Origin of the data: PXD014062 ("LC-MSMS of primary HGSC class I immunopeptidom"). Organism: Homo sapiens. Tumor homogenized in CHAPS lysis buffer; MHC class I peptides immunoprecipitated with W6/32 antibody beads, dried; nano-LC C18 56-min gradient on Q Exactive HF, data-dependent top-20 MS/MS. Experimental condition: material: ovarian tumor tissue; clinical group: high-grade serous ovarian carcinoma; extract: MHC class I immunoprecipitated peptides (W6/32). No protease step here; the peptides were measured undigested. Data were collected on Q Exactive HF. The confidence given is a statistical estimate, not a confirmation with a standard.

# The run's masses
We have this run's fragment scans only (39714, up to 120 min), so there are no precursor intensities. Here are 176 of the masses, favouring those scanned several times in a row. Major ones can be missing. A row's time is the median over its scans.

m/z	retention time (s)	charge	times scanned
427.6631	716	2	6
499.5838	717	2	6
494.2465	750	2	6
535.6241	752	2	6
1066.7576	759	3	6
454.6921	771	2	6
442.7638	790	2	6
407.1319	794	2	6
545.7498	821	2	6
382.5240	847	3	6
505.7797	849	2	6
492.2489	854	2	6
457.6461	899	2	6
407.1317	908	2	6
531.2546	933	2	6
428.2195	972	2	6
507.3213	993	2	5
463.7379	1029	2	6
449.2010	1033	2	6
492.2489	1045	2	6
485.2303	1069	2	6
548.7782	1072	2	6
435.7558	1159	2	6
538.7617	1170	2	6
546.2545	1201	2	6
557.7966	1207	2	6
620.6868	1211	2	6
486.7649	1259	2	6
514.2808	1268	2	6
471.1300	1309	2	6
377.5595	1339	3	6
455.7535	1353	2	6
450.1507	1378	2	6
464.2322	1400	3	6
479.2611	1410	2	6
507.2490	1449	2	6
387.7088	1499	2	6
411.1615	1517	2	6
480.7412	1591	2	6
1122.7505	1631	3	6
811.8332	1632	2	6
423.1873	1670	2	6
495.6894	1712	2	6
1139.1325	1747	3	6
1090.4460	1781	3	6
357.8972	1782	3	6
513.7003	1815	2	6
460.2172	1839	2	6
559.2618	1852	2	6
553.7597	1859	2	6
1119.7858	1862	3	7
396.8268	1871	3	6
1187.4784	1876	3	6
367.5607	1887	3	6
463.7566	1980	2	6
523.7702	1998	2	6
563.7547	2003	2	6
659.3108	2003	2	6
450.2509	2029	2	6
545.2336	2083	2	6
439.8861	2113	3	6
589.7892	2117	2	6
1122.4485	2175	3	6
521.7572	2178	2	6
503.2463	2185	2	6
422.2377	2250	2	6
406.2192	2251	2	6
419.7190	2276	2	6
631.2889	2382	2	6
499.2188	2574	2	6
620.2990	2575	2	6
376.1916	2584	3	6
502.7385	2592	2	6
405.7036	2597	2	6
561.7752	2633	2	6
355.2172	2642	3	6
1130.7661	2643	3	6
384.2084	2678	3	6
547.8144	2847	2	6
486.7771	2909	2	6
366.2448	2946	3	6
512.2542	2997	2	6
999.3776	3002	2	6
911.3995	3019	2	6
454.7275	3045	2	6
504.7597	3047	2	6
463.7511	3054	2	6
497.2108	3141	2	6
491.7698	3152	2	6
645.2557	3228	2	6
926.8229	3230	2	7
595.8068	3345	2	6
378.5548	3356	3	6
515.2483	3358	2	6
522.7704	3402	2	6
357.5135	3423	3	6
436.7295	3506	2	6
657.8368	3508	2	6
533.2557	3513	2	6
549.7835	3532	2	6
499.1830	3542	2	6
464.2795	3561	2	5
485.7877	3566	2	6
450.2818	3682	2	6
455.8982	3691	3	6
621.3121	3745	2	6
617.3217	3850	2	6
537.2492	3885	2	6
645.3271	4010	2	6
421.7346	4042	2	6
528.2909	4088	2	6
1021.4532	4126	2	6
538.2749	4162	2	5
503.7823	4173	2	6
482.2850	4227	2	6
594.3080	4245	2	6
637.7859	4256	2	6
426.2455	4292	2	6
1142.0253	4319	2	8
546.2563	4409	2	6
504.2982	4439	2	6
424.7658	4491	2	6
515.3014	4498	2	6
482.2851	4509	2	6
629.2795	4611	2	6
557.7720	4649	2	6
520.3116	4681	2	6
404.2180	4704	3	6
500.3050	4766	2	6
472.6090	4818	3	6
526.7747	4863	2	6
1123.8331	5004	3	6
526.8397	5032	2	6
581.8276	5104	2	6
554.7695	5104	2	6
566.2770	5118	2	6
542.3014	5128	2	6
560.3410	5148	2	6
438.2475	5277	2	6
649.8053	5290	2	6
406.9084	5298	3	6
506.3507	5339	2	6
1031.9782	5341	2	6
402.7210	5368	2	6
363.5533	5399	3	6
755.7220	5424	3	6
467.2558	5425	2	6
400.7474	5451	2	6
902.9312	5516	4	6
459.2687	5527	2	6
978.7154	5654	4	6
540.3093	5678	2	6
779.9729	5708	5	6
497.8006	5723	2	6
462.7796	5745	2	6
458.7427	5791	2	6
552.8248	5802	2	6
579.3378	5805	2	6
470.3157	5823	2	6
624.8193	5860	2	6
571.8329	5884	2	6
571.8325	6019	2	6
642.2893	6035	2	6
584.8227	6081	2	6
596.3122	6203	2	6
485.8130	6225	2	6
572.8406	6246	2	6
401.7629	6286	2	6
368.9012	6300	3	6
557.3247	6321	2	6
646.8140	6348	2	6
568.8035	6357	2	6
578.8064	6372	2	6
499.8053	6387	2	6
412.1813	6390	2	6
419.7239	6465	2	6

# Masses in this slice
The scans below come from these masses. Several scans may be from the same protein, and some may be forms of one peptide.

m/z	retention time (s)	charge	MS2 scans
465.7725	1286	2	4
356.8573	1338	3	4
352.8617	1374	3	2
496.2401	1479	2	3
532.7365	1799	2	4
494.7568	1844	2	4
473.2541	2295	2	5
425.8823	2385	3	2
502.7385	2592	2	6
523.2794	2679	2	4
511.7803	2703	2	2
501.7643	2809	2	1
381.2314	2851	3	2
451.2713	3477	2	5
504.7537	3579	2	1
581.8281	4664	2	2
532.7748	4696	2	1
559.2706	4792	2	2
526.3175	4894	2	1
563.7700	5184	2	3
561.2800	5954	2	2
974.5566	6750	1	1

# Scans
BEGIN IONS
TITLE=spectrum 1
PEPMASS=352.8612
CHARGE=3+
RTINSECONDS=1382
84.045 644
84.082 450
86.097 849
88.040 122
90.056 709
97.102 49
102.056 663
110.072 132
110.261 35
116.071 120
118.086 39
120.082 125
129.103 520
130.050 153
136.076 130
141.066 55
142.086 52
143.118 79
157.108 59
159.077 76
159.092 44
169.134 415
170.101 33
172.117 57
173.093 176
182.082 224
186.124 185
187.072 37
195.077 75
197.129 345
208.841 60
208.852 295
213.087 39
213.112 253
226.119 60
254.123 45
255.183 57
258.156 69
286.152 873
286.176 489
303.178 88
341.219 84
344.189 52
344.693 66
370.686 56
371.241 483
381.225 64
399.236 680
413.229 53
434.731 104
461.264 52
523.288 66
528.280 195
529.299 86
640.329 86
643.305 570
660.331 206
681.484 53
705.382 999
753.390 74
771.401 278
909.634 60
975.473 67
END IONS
Peak annotations:
m/z 90.056: y1 +A
m/z 286.176: y3 +PV
m/z 529.299: y5 +DK
m/z 286.152: b2 +RE
m/z 399.236: b3 +I
m/z 528.280: b4 +E
m/z 643.305: b5 +D
m/z 771.401: b6 +K
m/z 434.731: b7++ +P
m/z 640.329: y6-H2O
m/z 381.225: b3-H2O
m/z 753.390: b6-H2O
m/z 258.156: a2
m/z 371.241: a3
m/z 169.134: internal PV-CO
m/z 197.129: internal PV
m/z 84.045: immonium E-H2O
m/z 84.082: immonium K-NH3
m/z 86.097: immonium L/I
m/z 88.040: immonium D
m/z 102.056: immonium E
Top hit: REIEDKPVA
Estimated confidence: 99%
Protein: Nesprin-1 (SYNE1, Q8NF91)

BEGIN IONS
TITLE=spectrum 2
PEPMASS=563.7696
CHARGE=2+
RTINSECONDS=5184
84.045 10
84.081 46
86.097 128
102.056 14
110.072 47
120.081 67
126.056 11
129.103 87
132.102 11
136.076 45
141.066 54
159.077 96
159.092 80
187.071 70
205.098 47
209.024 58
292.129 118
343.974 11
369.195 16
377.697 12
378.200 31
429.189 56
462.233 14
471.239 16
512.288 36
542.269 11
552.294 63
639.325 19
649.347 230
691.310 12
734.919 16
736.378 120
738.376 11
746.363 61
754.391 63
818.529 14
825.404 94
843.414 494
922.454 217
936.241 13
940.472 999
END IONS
Peak annotations:
m/z 205.098: y1 +W
m/z 292.129: y2 +S
m/z 429.189: y3 +H
m/z 542.269: y4 +L
m/z 746.363: y6 +GF
m/z 843.414: y7 +P
m/z 940.472: y8 +P
m/z 187.071: b2 +GE
m/z 922.454: b9
m/z 825.404: y7-H2O
m/z 159.077: a2
m/z 512.288: internal PPGFL
m/z 552.294: internal PGFLH
m/z 639.325: internal PGFLHS
m/z 649.347: internal PPGFLH
m/z 84.045: immonium E-H2O
m/z 86.097: immonium L/I
m/z 102.056: immonium E
m/z 110.072: immonium H
m/z 120.081: immonium F
m/z 159.092: immonium W
Top hit: GEPPGFLHSW
Estimated confidence: 99%
Protein: Single-stranded DNA-binding protein 2 (SSBP2, P81877) (or a close relative)

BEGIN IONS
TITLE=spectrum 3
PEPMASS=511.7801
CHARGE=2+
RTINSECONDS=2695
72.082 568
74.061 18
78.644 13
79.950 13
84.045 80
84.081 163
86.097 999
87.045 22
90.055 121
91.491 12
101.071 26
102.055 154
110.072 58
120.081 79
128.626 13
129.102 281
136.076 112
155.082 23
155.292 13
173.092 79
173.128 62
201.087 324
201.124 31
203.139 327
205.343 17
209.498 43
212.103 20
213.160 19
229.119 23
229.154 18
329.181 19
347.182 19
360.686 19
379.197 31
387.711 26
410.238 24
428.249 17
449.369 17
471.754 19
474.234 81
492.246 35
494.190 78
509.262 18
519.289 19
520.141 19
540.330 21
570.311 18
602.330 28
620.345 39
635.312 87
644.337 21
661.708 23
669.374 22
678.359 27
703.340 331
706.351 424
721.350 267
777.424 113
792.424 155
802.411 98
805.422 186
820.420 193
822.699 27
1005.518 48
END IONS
Peak annotations:
m/z 90.055: y1 +A
m/z 203.139: y2 +I
m/z 201.087: b2 +AE
m/z 329.181: b3 +K
m/z 492.246: b4 +Y
m/z 721.350: b6 +QT
m/z 820.420: b7 +V
m/z 474.234: b4-H2O
m/z 703.340: b6-H2O
m/z 802.411: b7-H2O
m/z 173.092: a2
m/z 792.424: a7
m/z 173.128: internal TV-CO
m/z 201.124: internal TV
m/z 213.160: internal VI
m/z 72.082: immonium V
m/z 74.061: immonium T
m/z 84.045: immonium E-H2O
m/z 84.081: immonium K-NH3
m/z 86.097: immonium L/I
m/z 101.071: immonium Q
m/z 102.055: immonium E
m/z 136.076: immonium Y
Top hit: AEKYQTVIA
Estimated confidence: 99%
Protein: Squalene synthase (FDFT1, P37268)

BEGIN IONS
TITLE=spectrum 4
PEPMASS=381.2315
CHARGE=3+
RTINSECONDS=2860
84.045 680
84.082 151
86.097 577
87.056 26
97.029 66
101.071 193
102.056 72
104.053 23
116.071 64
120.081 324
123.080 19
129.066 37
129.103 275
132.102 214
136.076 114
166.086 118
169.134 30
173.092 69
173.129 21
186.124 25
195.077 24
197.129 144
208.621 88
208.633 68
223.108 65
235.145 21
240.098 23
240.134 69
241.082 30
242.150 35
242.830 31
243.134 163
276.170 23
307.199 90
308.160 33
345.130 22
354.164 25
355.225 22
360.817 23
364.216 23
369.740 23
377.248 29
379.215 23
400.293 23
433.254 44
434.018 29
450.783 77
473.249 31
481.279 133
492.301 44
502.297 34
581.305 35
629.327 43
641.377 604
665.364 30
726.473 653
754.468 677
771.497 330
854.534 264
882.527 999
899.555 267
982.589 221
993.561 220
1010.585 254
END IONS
Peak annotations: none
Top hit: not identified

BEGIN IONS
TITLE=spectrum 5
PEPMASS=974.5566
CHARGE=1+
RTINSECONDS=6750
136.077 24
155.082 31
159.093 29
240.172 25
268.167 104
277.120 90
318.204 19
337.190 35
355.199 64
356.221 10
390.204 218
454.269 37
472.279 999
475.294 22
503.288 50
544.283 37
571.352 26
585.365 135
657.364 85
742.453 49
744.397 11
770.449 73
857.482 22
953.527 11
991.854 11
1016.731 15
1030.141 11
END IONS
Peak annotations:
m/z 318.204: y3 +LSV
m/z 472.279: y5 +PG
m/z 585.365: y6 +L
m/z 277.120: b2 +FE
m/z 390.204: b3 +I
m/z 503.288: b4 +L
m/z 657.364: b6 +PG
m/z 770.449: b7 +L
m/z 857.482: b8 +S
m/z 454.269: y5-H2O
m/z 475.294: a4
m/z 742.453: a7
m/z 155.082: internal PG
m/z 268.167: internal LPG
m/z 355.199: internal PGLS
m/z 356.221: internal EIL
Top hit: FEILPGLSV
Estimated confidence: 99%
Protein: NADH dehydrogenase [ubiquinone] 1 alpha subcomplex subunit 1 (NDUFA1, O15239)

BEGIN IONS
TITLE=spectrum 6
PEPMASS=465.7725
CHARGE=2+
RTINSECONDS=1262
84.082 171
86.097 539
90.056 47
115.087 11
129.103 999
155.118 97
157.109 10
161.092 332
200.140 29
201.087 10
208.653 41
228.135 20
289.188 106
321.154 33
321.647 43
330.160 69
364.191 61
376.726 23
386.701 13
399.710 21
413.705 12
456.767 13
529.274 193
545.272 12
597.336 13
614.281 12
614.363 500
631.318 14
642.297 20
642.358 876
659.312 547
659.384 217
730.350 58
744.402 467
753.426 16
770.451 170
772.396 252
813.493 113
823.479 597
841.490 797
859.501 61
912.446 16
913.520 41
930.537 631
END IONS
Peak annotations:
m/z 90.056: y1 +A
m/z 161.092: y2 +A
m/z 289.188: y3 +K
m/z 529.274: b5
m/z 642.358: b6 +I
m/z 770.451: b7 +K
m/z 841.490: b8 +A
m/z 753.426: b7-NH3
m/z 376.726: b7-H2O++
m/z 823.479: b8-H2O
m/z 614.363: a6
m/z 813.493: a8
m/z 456.767: precursor-H2O++
m/z 930.537: precursor
m/z 200.140: internal KA
m/z 84.082: immonium K-NH3
m/z 86.097: immonium L/I
Top hit: REVSGIKAA
Estimated confidence: 95%
Protein: Prelamin-A/C (LMNA, P02545)

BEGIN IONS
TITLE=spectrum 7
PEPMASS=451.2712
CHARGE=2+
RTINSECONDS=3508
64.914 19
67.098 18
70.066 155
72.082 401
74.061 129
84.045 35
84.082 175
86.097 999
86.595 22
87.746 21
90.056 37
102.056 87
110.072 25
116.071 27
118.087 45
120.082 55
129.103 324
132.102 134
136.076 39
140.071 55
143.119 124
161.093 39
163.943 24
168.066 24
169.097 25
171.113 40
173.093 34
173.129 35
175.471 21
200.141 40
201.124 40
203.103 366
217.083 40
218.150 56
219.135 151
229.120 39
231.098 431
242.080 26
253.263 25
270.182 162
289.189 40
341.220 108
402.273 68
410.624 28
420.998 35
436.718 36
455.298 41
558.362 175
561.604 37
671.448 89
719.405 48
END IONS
Peak annotations:
m/z 90.056: y1 +A
m/z 218.150: y2 +K
m/z 289.189: y3 +A
m/z 402.273: y4 +L
m/z 558.362: y6 +GV
m/z 671.448: y7 +I
m/z 231.098: b2 +TE
m/z 200.141: y2-H2O
m/z 201.124: y2-NH3
m/z 74.061: a1
m/z 203.103: a2
m/z 143.119: internal IG-CO
m/z 171.113: internal IG
m/z 270.182: internal IGV
m/z 341.220: internal GVLA
m/z 72.082: immonium V
m/z 84.045: immonium E-H2O
m/z 84.082: immonium K-NH3
m/z 86.097: immonium L/I
m/z 102.056: immonium E
Top hit: TEIGVLAKA
Estimated confidence: 99%
Protein: GTP:AMP phosphotransferase AK3, mitochondrial (AK3, Q9UIJ7)

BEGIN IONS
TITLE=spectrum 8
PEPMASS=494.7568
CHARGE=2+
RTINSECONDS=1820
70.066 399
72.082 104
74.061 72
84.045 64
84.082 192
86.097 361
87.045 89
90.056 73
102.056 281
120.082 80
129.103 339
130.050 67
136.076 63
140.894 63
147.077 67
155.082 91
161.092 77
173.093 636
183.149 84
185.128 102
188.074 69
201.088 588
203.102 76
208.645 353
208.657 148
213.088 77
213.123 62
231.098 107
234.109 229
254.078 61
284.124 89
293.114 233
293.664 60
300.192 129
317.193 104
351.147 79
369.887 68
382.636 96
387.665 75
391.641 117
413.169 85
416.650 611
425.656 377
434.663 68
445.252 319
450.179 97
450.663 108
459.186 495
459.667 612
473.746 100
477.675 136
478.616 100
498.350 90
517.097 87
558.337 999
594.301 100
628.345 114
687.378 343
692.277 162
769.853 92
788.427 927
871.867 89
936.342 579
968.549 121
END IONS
Peak annotations:
m/z 90.056: y1 +A
m/z 161.092: y2 +A
m/z 317.193: y3 +R
m/z 445.252: y4 +Q
m/z 558.337: y5 +L
m/z 687.378: y6 +E
m/z 788.427: y7 +T
m/z 201.088: b2 +AE
m/z 284.124: b3-H2O
m/z 413.169: b4-H2O
m/z 173.093: a2
m/z 74.061: immonium T
m/z 84.045: immonium E-H2O
m/z 86.097: immonium L/I
m/z 102.056: immonium E
Top hit: AETELQRAA
Estimated confidence: 99%
Protein: CBY1-interacting BAR domain-containing protein 1 (CIBAR1, A1XBS5)

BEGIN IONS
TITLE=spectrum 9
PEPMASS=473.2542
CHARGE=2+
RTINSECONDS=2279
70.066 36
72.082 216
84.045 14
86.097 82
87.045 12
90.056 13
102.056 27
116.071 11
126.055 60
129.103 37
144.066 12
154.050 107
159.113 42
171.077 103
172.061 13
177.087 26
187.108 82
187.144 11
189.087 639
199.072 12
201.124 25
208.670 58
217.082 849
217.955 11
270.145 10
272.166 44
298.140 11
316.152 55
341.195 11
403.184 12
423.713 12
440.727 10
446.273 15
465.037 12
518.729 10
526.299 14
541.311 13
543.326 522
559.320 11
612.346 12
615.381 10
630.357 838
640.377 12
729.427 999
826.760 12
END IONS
Peak annotations:
m/z 90.056: y1 +A
m/z 177.087: y2 +S
m/z 446.273: y4 +RI
m/z 543.326: y5 +P
m/z 272.166: y5++
m/z 630.357: y6 +S
m/z 729.427: y7 +V
m/z 217.082: b2 +SE
m/z 316.152: b3 +V
m/z 403.184: b4 +S
m/z 526.299: y5-NH3
m/z 612.346: y6-H2O
m/z 199.072: b2-H2O
m/z 298.140: b3-H2O
m/z 189.087: a2
m/z 159.113: internal VS-CO
m/z 187.108: internal VS
m/z 201.124: internal IS
m/z 341.195: internal SPR
m/z 70.066: immonium P
m/z 72.082: immonium V
m/z 84.045: immonium E-H2O
m/z 86.097: immonium L/I
m/z 102.056: immonium E
Top hit: SEVSPRISA
Estimated confidence: 99%
Protein: TBC domain-containing protein kinase-like protein (TBCK, Q8TEA7)

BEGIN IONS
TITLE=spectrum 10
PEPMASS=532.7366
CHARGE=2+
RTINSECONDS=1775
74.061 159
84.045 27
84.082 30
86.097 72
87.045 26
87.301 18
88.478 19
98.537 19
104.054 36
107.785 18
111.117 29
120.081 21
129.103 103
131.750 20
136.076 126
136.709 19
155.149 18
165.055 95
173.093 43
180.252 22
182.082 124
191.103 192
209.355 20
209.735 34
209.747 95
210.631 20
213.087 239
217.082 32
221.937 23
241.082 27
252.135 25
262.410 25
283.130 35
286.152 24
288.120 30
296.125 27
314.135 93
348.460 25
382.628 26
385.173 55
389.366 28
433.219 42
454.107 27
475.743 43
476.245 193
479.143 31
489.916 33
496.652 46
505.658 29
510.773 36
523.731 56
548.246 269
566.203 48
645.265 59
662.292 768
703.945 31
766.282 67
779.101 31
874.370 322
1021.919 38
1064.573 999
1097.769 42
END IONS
Peak annotations:
m/z 191.103: y2 +TA
m/z 286.152: b2 +RE
m/z 433.219: b3 +F
m/z 548.246: b4 +D
m/z 662.292: b5 +N
m/z 874.370: b7 +PD
m/z 173.093: y2-H2O
m/z 288.120: y3-H2O
m/z 385.173: y4-H2O
m/z 645.265: b5-NH3
m/z 523.731: precursor-H2O++
m/z 296.125: internal PDT-H2O
m/z 314.135: internal PDT
m/z 74.061: immonium T
m/z 84.045: immonium E-H2O
m/z 120.081: immonium F
Top hit: REFDNPDTA
Estimated confidence: 99%
Protein: RCC1 and BTB domain-containing protein 2 (RCBTB2, O95199)

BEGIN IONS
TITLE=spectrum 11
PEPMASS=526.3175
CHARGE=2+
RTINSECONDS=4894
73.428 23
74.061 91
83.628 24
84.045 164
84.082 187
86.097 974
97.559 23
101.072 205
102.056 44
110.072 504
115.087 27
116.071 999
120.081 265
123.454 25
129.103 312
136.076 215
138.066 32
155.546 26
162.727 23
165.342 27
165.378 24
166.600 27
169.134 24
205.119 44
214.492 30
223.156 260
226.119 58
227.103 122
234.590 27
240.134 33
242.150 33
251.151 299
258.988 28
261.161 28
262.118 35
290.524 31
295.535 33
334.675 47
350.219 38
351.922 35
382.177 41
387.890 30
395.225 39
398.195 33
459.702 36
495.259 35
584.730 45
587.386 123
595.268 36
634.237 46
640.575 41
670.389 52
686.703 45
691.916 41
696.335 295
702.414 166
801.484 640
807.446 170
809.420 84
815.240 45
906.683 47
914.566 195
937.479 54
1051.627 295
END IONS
Peak annotations:
m/z 587.386: y5
m/z 702.414: y6 +D
m/z 801.484: y7 +V
m/z 914.566: y8 +L
m/z 251.151: b2 +HL
m/z 350.219: b3 +V
m/z 223.156: a2
m/z 1051.627: precursor
m/z 86.097: immonium L/I
m/z 110.072: immonium H
Top hit: HLVDIVRSL
Estimated confidence: 80%
Protein: E3 ubiquitin-protein ligase RNF135 (RNF135, Q8IUD6), if the peptide is right

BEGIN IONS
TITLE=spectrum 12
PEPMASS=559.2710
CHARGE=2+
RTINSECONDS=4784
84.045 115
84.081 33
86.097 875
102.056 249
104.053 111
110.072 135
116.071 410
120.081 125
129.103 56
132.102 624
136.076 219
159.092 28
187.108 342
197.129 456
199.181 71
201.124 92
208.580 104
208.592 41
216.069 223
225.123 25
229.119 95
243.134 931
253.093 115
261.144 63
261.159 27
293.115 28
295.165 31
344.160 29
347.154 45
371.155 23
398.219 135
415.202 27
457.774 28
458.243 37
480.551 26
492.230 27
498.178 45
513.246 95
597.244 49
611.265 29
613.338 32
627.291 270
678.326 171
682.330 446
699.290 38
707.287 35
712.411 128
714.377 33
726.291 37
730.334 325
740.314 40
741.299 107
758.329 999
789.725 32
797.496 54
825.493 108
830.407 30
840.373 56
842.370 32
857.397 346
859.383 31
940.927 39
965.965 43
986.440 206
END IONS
Peak annotations:
m/z 132.102: y1 +I
m/z 261.144: y2 +E
m/z 261.159: b2 +FL
m/z 398.219: b3 +H
m/z 513.246: b4 +D
m/z 627.291: b5 +N
m/z 758.329: b6 +M
m/z 857.397: b7 +V
m/z 986.440: b8 +E
m/z 243.134: y2-H2O
m/z 740.314: b6-H2O
m/z 741.299: b6-NH3
m/z 371.155: b6-NH3++
m/z 840.373: b7-NH3
m/z 730.334: a6
m/z 201.124: internal VE-CO
m/z 229.119: internal VE
m/z 253.093: internal HD
m/z 498.178: internal HDNM
m/z 84.045: immonium E-H2O
m/z 86.097: immonium L/I
m/z 102.056: immonium E
m/z 104.053: immonium M
m/z 110.072: immonium H
m/z 120.081: immonium F
Top hit: FLHDNMVEI
Estimated confidence: 99%
Protein: DNA ligase 3 (LIG3, P49916)

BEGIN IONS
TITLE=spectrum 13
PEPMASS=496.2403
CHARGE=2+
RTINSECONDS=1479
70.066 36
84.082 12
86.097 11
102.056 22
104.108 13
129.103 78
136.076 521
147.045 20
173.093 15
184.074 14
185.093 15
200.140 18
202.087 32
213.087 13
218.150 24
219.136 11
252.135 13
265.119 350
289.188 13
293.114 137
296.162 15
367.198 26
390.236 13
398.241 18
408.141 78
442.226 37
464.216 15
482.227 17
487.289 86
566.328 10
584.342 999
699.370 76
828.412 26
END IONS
Peak annotations:
m/z 218.150: y2 +KA
m/z 289.188: y3 +A
m/z 390.236: y4 +T
m/z 487.289: y5 +P
m/z 584.342: y6 +P
m/z 699.370: y7 +D
m/z 828.412: y8 +E
m/z 293.114: b2 +YE
m/z 408.141: b3 +D
m/z 200.140: y2-H2O
m/z 566.328: y6-H2O
m/z 265.119: a2
m/z 173.093: internal TA
m/z 185.093: internal DP-CO
m/z 213.087: internal DP
m/z 296.162: internal PPT
m/z 367.198: internal PPTA
m/z 398.241: internal PTAK
m/z 70.066: immonium P
m/z 84.082: immonium K-NH3
m/z 102.056: immonium E
m/z 136.076: immonium Y
Top hit: YEDPPTAKA
Estimated confidence: 99%
Protein: RNA-binding protein EWS (EWSR1, Q01844)

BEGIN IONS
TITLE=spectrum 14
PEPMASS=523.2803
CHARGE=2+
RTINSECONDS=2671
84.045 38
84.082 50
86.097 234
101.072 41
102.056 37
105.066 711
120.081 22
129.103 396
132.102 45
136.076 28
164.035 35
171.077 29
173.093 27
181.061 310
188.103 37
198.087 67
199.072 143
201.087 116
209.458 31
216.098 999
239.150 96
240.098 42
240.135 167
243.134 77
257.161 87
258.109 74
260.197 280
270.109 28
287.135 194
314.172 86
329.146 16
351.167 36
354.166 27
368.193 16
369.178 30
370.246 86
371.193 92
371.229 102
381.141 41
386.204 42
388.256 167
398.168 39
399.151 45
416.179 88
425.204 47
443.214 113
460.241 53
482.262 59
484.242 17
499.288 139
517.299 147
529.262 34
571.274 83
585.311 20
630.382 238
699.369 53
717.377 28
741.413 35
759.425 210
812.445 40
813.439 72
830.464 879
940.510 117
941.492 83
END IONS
Peak annotations:
m/z 132.102: y1 +I
m/z 260.197: y2 +K
m/z 388.256: y3 +Q
m/z 517.299: y4 +E
m/z 630.382: y5 +I
m/z 759.425: y6 +E
m/z 830.464: y7 +A
m/z 216.098: b2 +SQ
m/z 287.135: b3 +A
m/z 416.179: b4 +E
m/z 529.262: b5 +I
m/z 370.246: y3-H2O
m/z 371.229: y3-NH3
m/z 499.288: y4-H2O
m/z 741.413: y6-H2O
m/z 812.445: y7-H2O
m/z 813.439: y7-NH3
m/z 940.510: y8-H2O
m/z 941.492: y8-NH3
m/z 198.087: b2-H2O
m/z 199.072: b2-NH3
m/z 270.109: b3-NH3
m/z 398.168: b4-H2O
m/z 399.151: b4-NH3
m/z 188.103: a2
m/z 173.093: internal AE-CO
m/z 201.087: internal AE
m/z 240.098: internal EQ-H2O
m/z 243.134: internal EI
m/z 257.161: internal QK
m/z 258.109: internal EQ
m/z 314.172: internal AEI
m/z 329.146: internal QAE
m/z 368.193: internal EQK-H2O
m/z 371.193: internal IEQ
m/z 386.204: internal EQK
m/z 443.214: internal AEIE
m/z 84.045: immonium E-H2O
m/z 84.082: immonium K-NH3
m/z 86.097: immonium L/I
m/z 101.072: immonium Q
m/z 102.056: immonium E
Top hit: SQAEIEQKI
Estimated confidence: 99%
Protein: Ras association domain-containing protein 1 (RASSF1, Q9NS23)

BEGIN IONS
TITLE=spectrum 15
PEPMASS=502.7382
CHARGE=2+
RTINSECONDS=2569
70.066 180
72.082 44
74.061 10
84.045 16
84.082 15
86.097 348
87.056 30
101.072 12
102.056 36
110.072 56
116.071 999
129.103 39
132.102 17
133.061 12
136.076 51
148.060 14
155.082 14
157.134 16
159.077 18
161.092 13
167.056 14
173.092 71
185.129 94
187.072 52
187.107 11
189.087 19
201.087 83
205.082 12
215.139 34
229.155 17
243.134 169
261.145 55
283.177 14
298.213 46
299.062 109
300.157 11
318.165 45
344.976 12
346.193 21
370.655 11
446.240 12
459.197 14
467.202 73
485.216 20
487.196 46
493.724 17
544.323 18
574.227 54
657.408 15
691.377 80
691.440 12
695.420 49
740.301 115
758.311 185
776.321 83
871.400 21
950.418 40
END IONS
Peak annotations:
m/z 116.071: y1 +P
m/z 229.155: y2 +L
m/z 187.072: b2 +GE
m/z 487.196: b4 +YH
m/z 574.227: b5 +S
m/z 776.321: b7 +TT
m/z 758.311: b7-H2O
m/z 871.400: b8-H2O
m/z 159.077: a2
m/z 459.197: a4
m/z 161.092: internal ST-CO
m/z 189.087: internal ST
m/z 215.139: internal TL
m/z 70.066: immonium P
m/z 74.061: immonium T
m/z 84.045: immonium E-H2O
m/z 86.097: immonium L/I
m/z 102.056: immonium E
m/z 110.072: immonium H
m/z 136.076: immonium Y
Top hit: GEYHSTTLP
Estimated confidence: 99%
Protein: Gypsy retrotransposon integrase-like protein 1 (GIN1, Q9NXP7)

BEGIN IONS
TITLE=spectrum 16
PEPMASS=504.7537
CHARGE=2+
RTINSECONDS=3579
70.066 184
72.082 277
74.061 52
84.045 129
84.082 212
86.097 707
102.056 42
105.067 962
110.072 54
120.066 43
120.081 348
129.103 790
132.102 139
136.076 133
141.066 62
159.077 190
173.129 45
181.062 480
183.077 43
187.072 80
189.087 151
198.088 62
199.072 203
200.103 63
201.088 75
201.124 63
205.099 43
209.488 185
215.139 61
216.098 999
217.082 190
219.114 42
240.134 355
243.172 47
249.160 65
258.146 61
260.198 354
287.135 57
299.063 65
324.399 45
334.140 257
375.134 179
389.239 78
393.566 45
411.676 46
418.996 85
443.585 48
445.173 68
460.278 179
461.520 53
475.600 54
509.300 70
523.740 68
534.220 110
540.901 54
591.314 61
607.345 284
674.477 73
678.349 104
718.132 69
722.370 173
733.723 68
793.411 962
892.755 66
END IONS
Peak annotations:
m/z 132.102: y1 +L
m/z 260.198: y2 +K
m/z 389.239: y3 +E
m/z 460.278: y4 +A
m/z 607.345: y5 +F
m/z 722.370: y6 +D
m/z 793.411: y7 +A
m/z 216.098: b2 +SQ
m/z 287.135: b3 +A
m/z 243.172: y2-NH3
m/z 198.088: b2-H2O
m/z 199.072: b2-NH3
m/z 159.077: internal AD-CO
m/z 183.077: internal AE-H2O
m/z 187.072: internal AD
m/z 200.103: internal QA
m/z 201.088: internal AE
m/z 219.114: internal FA
m/z 240.134: internal EK-H2O
m/z 258.146: internal EK
m/z 334.140: internal ADF
m/z 84.045: immonium E-H2O
m/z 84.082: immonium K-NH3
m/z 86.097: immonium L/I
m/z 102.056: immonium E
m/z 120.081: immonium F
Top hit: SQADFAEKL
Estimated confidence: 99%
Protein: T-complex protein 11-like protein 1 (TCP11L1, Q9NUJ3)

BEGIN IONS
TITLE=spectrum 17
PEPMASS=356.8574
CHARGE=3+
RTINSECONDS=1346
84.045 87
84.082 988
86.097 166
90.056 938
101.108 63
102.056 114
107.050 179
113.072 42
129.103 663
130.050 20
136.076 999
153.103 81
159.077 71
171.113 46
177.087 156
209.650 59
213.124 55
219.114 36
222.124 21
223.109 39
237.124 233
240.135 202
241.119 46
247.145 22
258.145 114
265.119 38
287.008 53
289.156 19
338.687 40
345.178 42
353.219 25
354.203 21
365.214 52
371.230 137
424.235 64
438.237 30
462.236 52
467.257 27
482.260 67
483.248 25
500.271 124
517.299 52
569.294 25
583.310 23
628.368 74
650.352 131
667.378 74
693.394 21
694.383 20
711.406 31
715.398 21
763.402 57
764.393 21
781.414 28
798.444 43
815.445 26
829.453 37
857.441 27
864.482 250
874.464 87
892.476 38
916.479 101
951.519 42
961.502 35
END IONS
Peak annotations:
m/z 90.056: y1 +A
m/z 177.087: y2 +S
m/z 569.294: y5 +KTY
m/z 258.145: b2 +KE
m/z 371.230: b3 +L
m/z 500.271: b4 +E
m/z 628.368: b5 +K
m/z 365.214: b6++ +T
m/z 892.476: b7 +Y
m/z 159.077: y2-H2O
m/z 240.135: b2-H2O
m/z 241.119: b2-NH3
m/z 353.219: b3-H2O
m/z 354.203: b3-NH3
m/z 482.260: b4-H2O
m/z 483.248: b4-NH3
m/z 711.406: b6-H2O
m/z 874.464: b7-H2O
m/z 961.502: b8-H2O
m/z 101.108: a1
m/z 864.482: a7
m/z 237.124: internal TY-CO
m/z 265.119: internal TY
m/z 84.045: immonium E-H2O
m/z 84.082: immonium K-NH3
m/z 86.097: immonium L/I
m/z 102.056: immonium E
m/z 136.076: immonium Y
Top hit: KELEKTYSA
Estimated confidence: 99%
Protein: Prelamin-A/C (LMNA, P02545)

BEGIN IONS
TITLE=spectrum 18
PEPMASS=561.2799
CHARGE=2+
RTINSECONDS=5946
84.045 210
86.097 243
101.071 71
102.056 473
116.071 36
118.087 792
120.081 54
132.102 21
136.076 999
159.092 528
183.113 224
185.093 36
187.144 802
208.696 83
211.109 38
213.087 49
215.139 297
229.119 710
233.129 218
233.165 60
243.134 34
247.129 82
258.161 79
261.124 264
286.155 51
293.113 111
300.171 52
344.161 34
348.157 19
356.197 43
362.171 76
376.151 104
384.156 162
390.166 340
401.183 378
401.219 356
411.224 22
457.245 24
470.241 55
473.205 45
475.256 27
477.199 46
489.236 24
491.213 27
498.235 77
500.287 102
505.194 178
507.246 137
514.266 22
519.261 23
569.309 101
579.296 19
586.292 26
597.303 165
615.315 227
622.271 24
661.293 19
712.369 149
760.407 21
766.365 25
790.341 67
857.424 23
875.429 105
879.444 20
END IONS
Peak annotations:
m/z 118.087: y1 +V
m/z 247.129: y2 +E
m/z 507.246: y4 +PY
m/z 622.271: y5 +D
m/z 215.139: b2 +TL
m/z 401.219: b3 +W
m/z 500.287: b4 +V
m/z 615.315: b5 +D
m/z 712.369: b6 +P
m/z 875.429: b7 +Y
m/z 229.119: y2-H2O
m/z 489.236: y4-H2O
m/z 597.303: b5-H2O
m/z 857.424: b7-H2O
m/z 187.144: a2
m/z 185.093: internal DP-CO
m/z 213.087: internal DP
m/z 233.129: internal PY-CO
m/z 258.161: internal WV-CO
m/z 261.124: internal PY
m/z 286.155: internal WV
m/z 293.113: internal YE
m/z 300.171: internal LW
m/z 376.151: internal DPY
m/z 390.166: internal PYE
m/z 401.183: internal WVD
m/z 498.235: internal WVDP
m/z 505.194: internal DPYE
m/z 514.266: internal LWVD
m/z 84.045: immonium E-H2O
m/z 86.097: immonium L/I
m/z 102.056: immonium E
m/z 136.076: immonium Y
m/z 159.092: immonium W
Top hit: TLWVDPYEV
Estimated confidence: 99%
Protein: Protein BTG2 (BTG2, P78543) (or a close relative)

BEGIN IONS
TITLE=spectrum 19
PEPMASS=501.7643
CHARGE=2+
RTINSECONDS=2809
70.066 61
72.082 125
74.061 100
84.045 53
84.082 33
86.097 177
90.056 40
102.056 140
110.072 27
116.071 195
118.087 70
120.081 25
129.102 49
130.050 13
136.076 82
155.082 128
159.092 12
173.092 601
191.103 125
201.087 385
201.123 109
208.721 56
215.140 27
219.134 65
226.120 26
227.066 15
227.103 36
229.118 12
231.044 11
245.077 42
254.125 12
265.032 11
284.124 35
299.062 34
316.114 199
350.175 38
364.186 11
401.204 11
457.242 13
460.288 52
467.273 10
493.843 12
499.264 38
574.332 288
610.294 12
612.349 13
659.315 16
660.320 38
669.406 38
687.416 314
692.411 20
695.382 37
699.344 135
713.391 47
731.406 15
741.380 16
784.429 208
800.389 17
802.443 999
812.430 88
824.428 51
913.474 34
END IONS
Peak annotations:
m/z 90.056: y1 +A
m/z 191.103: y2 +T
m/z 460.288: y4 +RL
m/z 574.332: y5 +N
m/z 687.416: y6 +L
m/z 802.443: y7 +D
m/z 201.087: b2 +AE
m/z 316.114: b3 +D
m/z 699.344: b6 +LNR
m/z 350.175: b6++
m/z 812.430: b7 +L
m/z 913.474: b8 +T
m/z 457.242: b8++
m/z 669.406: y6-H2O
m/z 784.429: y7-H2O
m/z 173.092: a2
m/z 201.123: internal DL-CO
m/z 215.140: internal LT
m/z 227.066: internal ED-H2O
m/z 229.118: internal DL
m/z 245.077: internal ED
m/z 499.264: internal DLNR
m/z 74.061: immonium T
m/z 84.045: immonium E-H2O
m/z 86.097: immonium L/I
m/z 102.056: immonium E
Top hit: AEDLNRLTA
Estimated confidence: 99%
Protein: MAU2 chromatid cohesion factor homolog (MAU2, Q9Y6X3)

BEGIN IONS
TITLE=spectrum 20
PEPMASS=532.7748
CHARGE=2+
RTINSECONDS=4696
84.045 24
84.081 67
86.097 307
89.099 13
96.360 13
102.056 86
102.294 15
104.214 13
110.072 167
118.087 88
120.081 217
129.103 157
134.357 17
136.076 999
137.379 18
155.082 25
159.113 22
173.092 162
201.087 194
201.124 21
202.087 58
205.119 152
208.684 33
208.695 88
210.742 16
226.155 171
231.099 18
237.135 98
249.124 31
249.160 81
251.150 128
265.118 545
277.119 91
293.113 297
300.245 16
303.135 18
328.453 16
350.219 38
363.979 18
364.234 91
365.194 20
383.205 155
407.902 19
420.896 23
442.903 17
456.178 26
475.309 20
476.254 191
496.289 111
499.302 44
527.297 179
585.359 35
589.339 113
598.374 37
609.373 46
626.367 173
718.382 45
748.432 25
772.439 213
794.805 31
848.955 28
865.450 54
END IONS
Peak annotations:
m/z 383.205: y4
m/z 496.289: y5 +L
m/z 609.373: y6 +L
m/z 772.439: y7 +Y
m/z 293.113: b2 +YE
m/z 456.178: b3 +Y
m/z 365.194: y4-H2O
m/z 265.118: a2
m/z 237.135: internal HV
m/z 251.150: internal LH
m/z 350.219: internal LHV
m/z 364.234: internal LLH
m/z 527.297: internal YLLH
m/z 84.045: immonium E-H2O
m/z 86.097: immonium L/I
m/z 102.056: immonium E
m/z 110.072: immonium H
m/z 136.076: immonium Y
Top hit: YEYLLHVGA
Estimated confidence: 99%
Protein: Single-stranded DNA-binding protein 2 (SSBP2, P81877) (or a close relative)

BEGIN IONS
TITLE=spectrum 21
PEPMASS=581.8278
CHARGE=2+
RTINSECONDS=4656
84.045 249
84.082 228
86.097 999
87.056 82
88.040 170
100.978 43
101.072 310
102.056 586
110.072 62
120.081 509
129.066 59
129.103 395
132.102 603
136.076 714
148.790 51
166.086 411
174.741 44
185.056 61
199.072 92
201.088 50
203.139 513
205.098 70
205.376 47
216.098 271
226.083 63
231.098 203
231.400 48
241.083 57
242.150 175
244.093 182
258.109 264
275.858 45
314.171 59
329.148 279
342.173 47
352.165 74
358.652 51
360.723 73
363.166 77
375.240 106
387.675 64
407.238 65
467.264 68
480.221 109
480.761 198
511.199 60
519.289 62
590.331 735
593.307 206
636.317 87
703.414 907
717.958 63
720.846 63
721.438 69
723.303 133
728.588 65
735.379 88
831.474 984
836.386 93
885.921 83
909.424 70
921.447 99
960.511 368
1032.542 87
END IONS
Peak annotations:
m/z 132.102: y1 +L
m/z 203.139: y2 +A
m/z 375.240: b3 +KVF
m/z 519.289: b5 +SG
m/z 590.331: b6 +A
m/z 703.414: b7 +L
m/z 831.474: b8 +Q
m/z 960.511: b9 +E
m/z 480.761: b9++
m/z 314.171: y3-H2O
m/z 407.238: b8-H2O++
m/z 129.066: internal GA
m/z 201.088: internal EA
m/z 216.098: internal SGA
m/z 242.150: internal LQ
m/z 258.109: internal QE
m/z 329.148: internal QEA
m/z 363.166: internal FSGA
m/z 84.045: immonium E-H2O
m/z 84.082: immonium K-NH3
m/z 86.097: immonium L/I
m/z 101.072: immonium Q
m/z 102.056: immonium E
m/z 120.081: immonium F
Top hit: KVFSGALQEAL
Estimated confidence: 99%
Protein: Protein BTG2 (BTG2, P78543)

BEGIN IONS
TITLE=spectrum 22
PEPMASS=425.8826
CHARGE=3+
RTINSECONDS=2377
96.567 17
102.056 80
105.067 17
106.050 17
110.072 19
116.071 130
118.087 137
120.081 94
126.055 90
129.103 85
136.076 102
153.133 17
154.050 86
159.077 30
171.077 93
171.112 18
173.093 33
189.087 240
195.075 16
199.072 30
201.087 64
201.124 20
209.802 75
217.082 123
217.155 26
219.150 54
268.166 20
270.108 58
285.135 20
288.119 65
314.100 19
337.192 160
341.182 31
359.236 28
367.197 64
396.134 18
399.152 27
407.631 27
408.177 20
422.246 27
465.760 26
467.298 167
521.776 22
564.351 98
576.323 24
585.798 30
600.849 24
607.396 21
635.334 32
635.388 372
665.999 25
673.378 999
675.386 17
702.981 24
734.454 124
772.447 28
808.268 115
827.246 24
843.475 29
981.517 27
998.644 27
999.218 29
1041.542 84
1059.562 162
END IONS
Peak annotations:
m/z 576.323: y4
m/z 673.378: y5 +P
m/z 337.192: y5++
m/z 772.447: y6 +V
m/z 843.475: y7 +A
m/z 422.246: y7++
m/z 465.760: y8++ +S
m/z 1059.562: y9 +E
m/z 217.082: b2 +SE
m/z 1041.542: y9-H2O
m/z 521.776: y9-NH3++
m/z 585.798: y10-H2O++
m/z 199.072: b2-H2O
m/z 189.087: a2
m/z 159.077: internal SA
m/z 171.112: internal AV
m/z 268.166: internal AVP
m/z 270.108: internal ESA-H2O
m/z 288.119: internal ESA
m/z 102.056: immonium E
Top hit: SEESAVPKRSW
Estimated confidence: 99%
Protein: Migration and invasion-inhibitory protein (MIIP, Q5JXC2)
Another precursor seems to contribute: KVAPAPAVV, 2+, precursor 426.27. Ions: y1 118.087, y2 217.155, b5 467.298, b6 564.351, b7 635.388, b8 734.454

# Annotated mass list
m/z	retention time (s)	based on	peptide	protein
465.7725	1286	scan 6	REVSGIKAA	LMNA
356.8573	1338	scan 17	KELEKTYSA	LMNA
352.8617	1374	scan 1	REIEDKPVA	SYNE1
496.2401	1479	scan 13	YEDPPTAKA	EWSR1
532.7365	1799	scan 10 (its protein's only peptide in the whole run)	REFDNPDTA	RCBTB2 (rests on one peptide)
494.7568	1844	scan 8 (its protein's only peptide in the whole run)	AETELQRAA	CIBAR1 (rests on one peptide)
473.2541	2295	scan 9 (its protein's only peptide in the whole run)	SEVSPRISA	TBCK (rests on one peptide)
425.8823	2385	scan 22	SEESAVPKRSW	MIIP
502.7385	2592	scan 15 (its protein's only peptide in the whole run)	GEYHSTTLP	GIN1 (rests on one peptide)
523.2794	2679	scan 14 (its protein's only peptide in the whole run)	SQAEIEQKI	RASSF1 (rests on one peptide)
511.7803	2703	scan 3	AEKYQTVIA	FDFT1
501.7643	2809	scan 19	AEDLNRLTA	MAU2
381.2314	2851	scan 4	unassigned	-
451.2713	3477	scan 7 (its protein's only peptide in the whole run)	TEIGVLAKA	AK3 (rests on one peptide)
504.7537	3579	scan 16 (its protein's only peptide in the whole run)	SQADFAEKL	TCP11L1 (rests on one peptide)
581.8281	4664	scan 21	KVFSGALQEAL	BTG2
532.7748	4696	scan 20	YEYLLHVGA	SSBP2 (or a close relative)
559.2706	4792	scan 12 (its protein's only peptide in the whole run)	FLHDNMVEI	LIG3 (rests on one peptide)
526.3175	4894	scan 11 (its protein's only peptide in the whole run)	HLVDIVRSL (uncertain)	RNF135, if the peptide is right (rests on one peptide)
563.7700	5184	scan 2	GEPPGFLHSW	SSBP2 (or a close relative)
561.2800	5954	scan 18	TLWVDPYEV	BTG2 (or a close relative)
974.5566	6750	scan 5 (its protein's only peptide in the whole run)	FEILPGLSV	NDUFA1 (rests on one peptide)

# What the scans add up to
- Scans 2 and 20: 2 peptides of Single-stranded DNA-binding protein 2 (SSBP2, P81877). These scans cover residues 27-35 and 55-64 of its 361 residues. Each could also come from a close relative.
- Scans 6 and 17: 2 peptides of Prelamin-A/C (LMNA, P02545). These scans cover residues 72-80 and 261-269 of its 664 residues.
- Scans 18 and 21: 2 peptides of Protein BTG2 (BTG2, P78543). These scans cover residues 36-46 and 101-109 of its 158 residues. 1 of the peptides could also come from a close relative.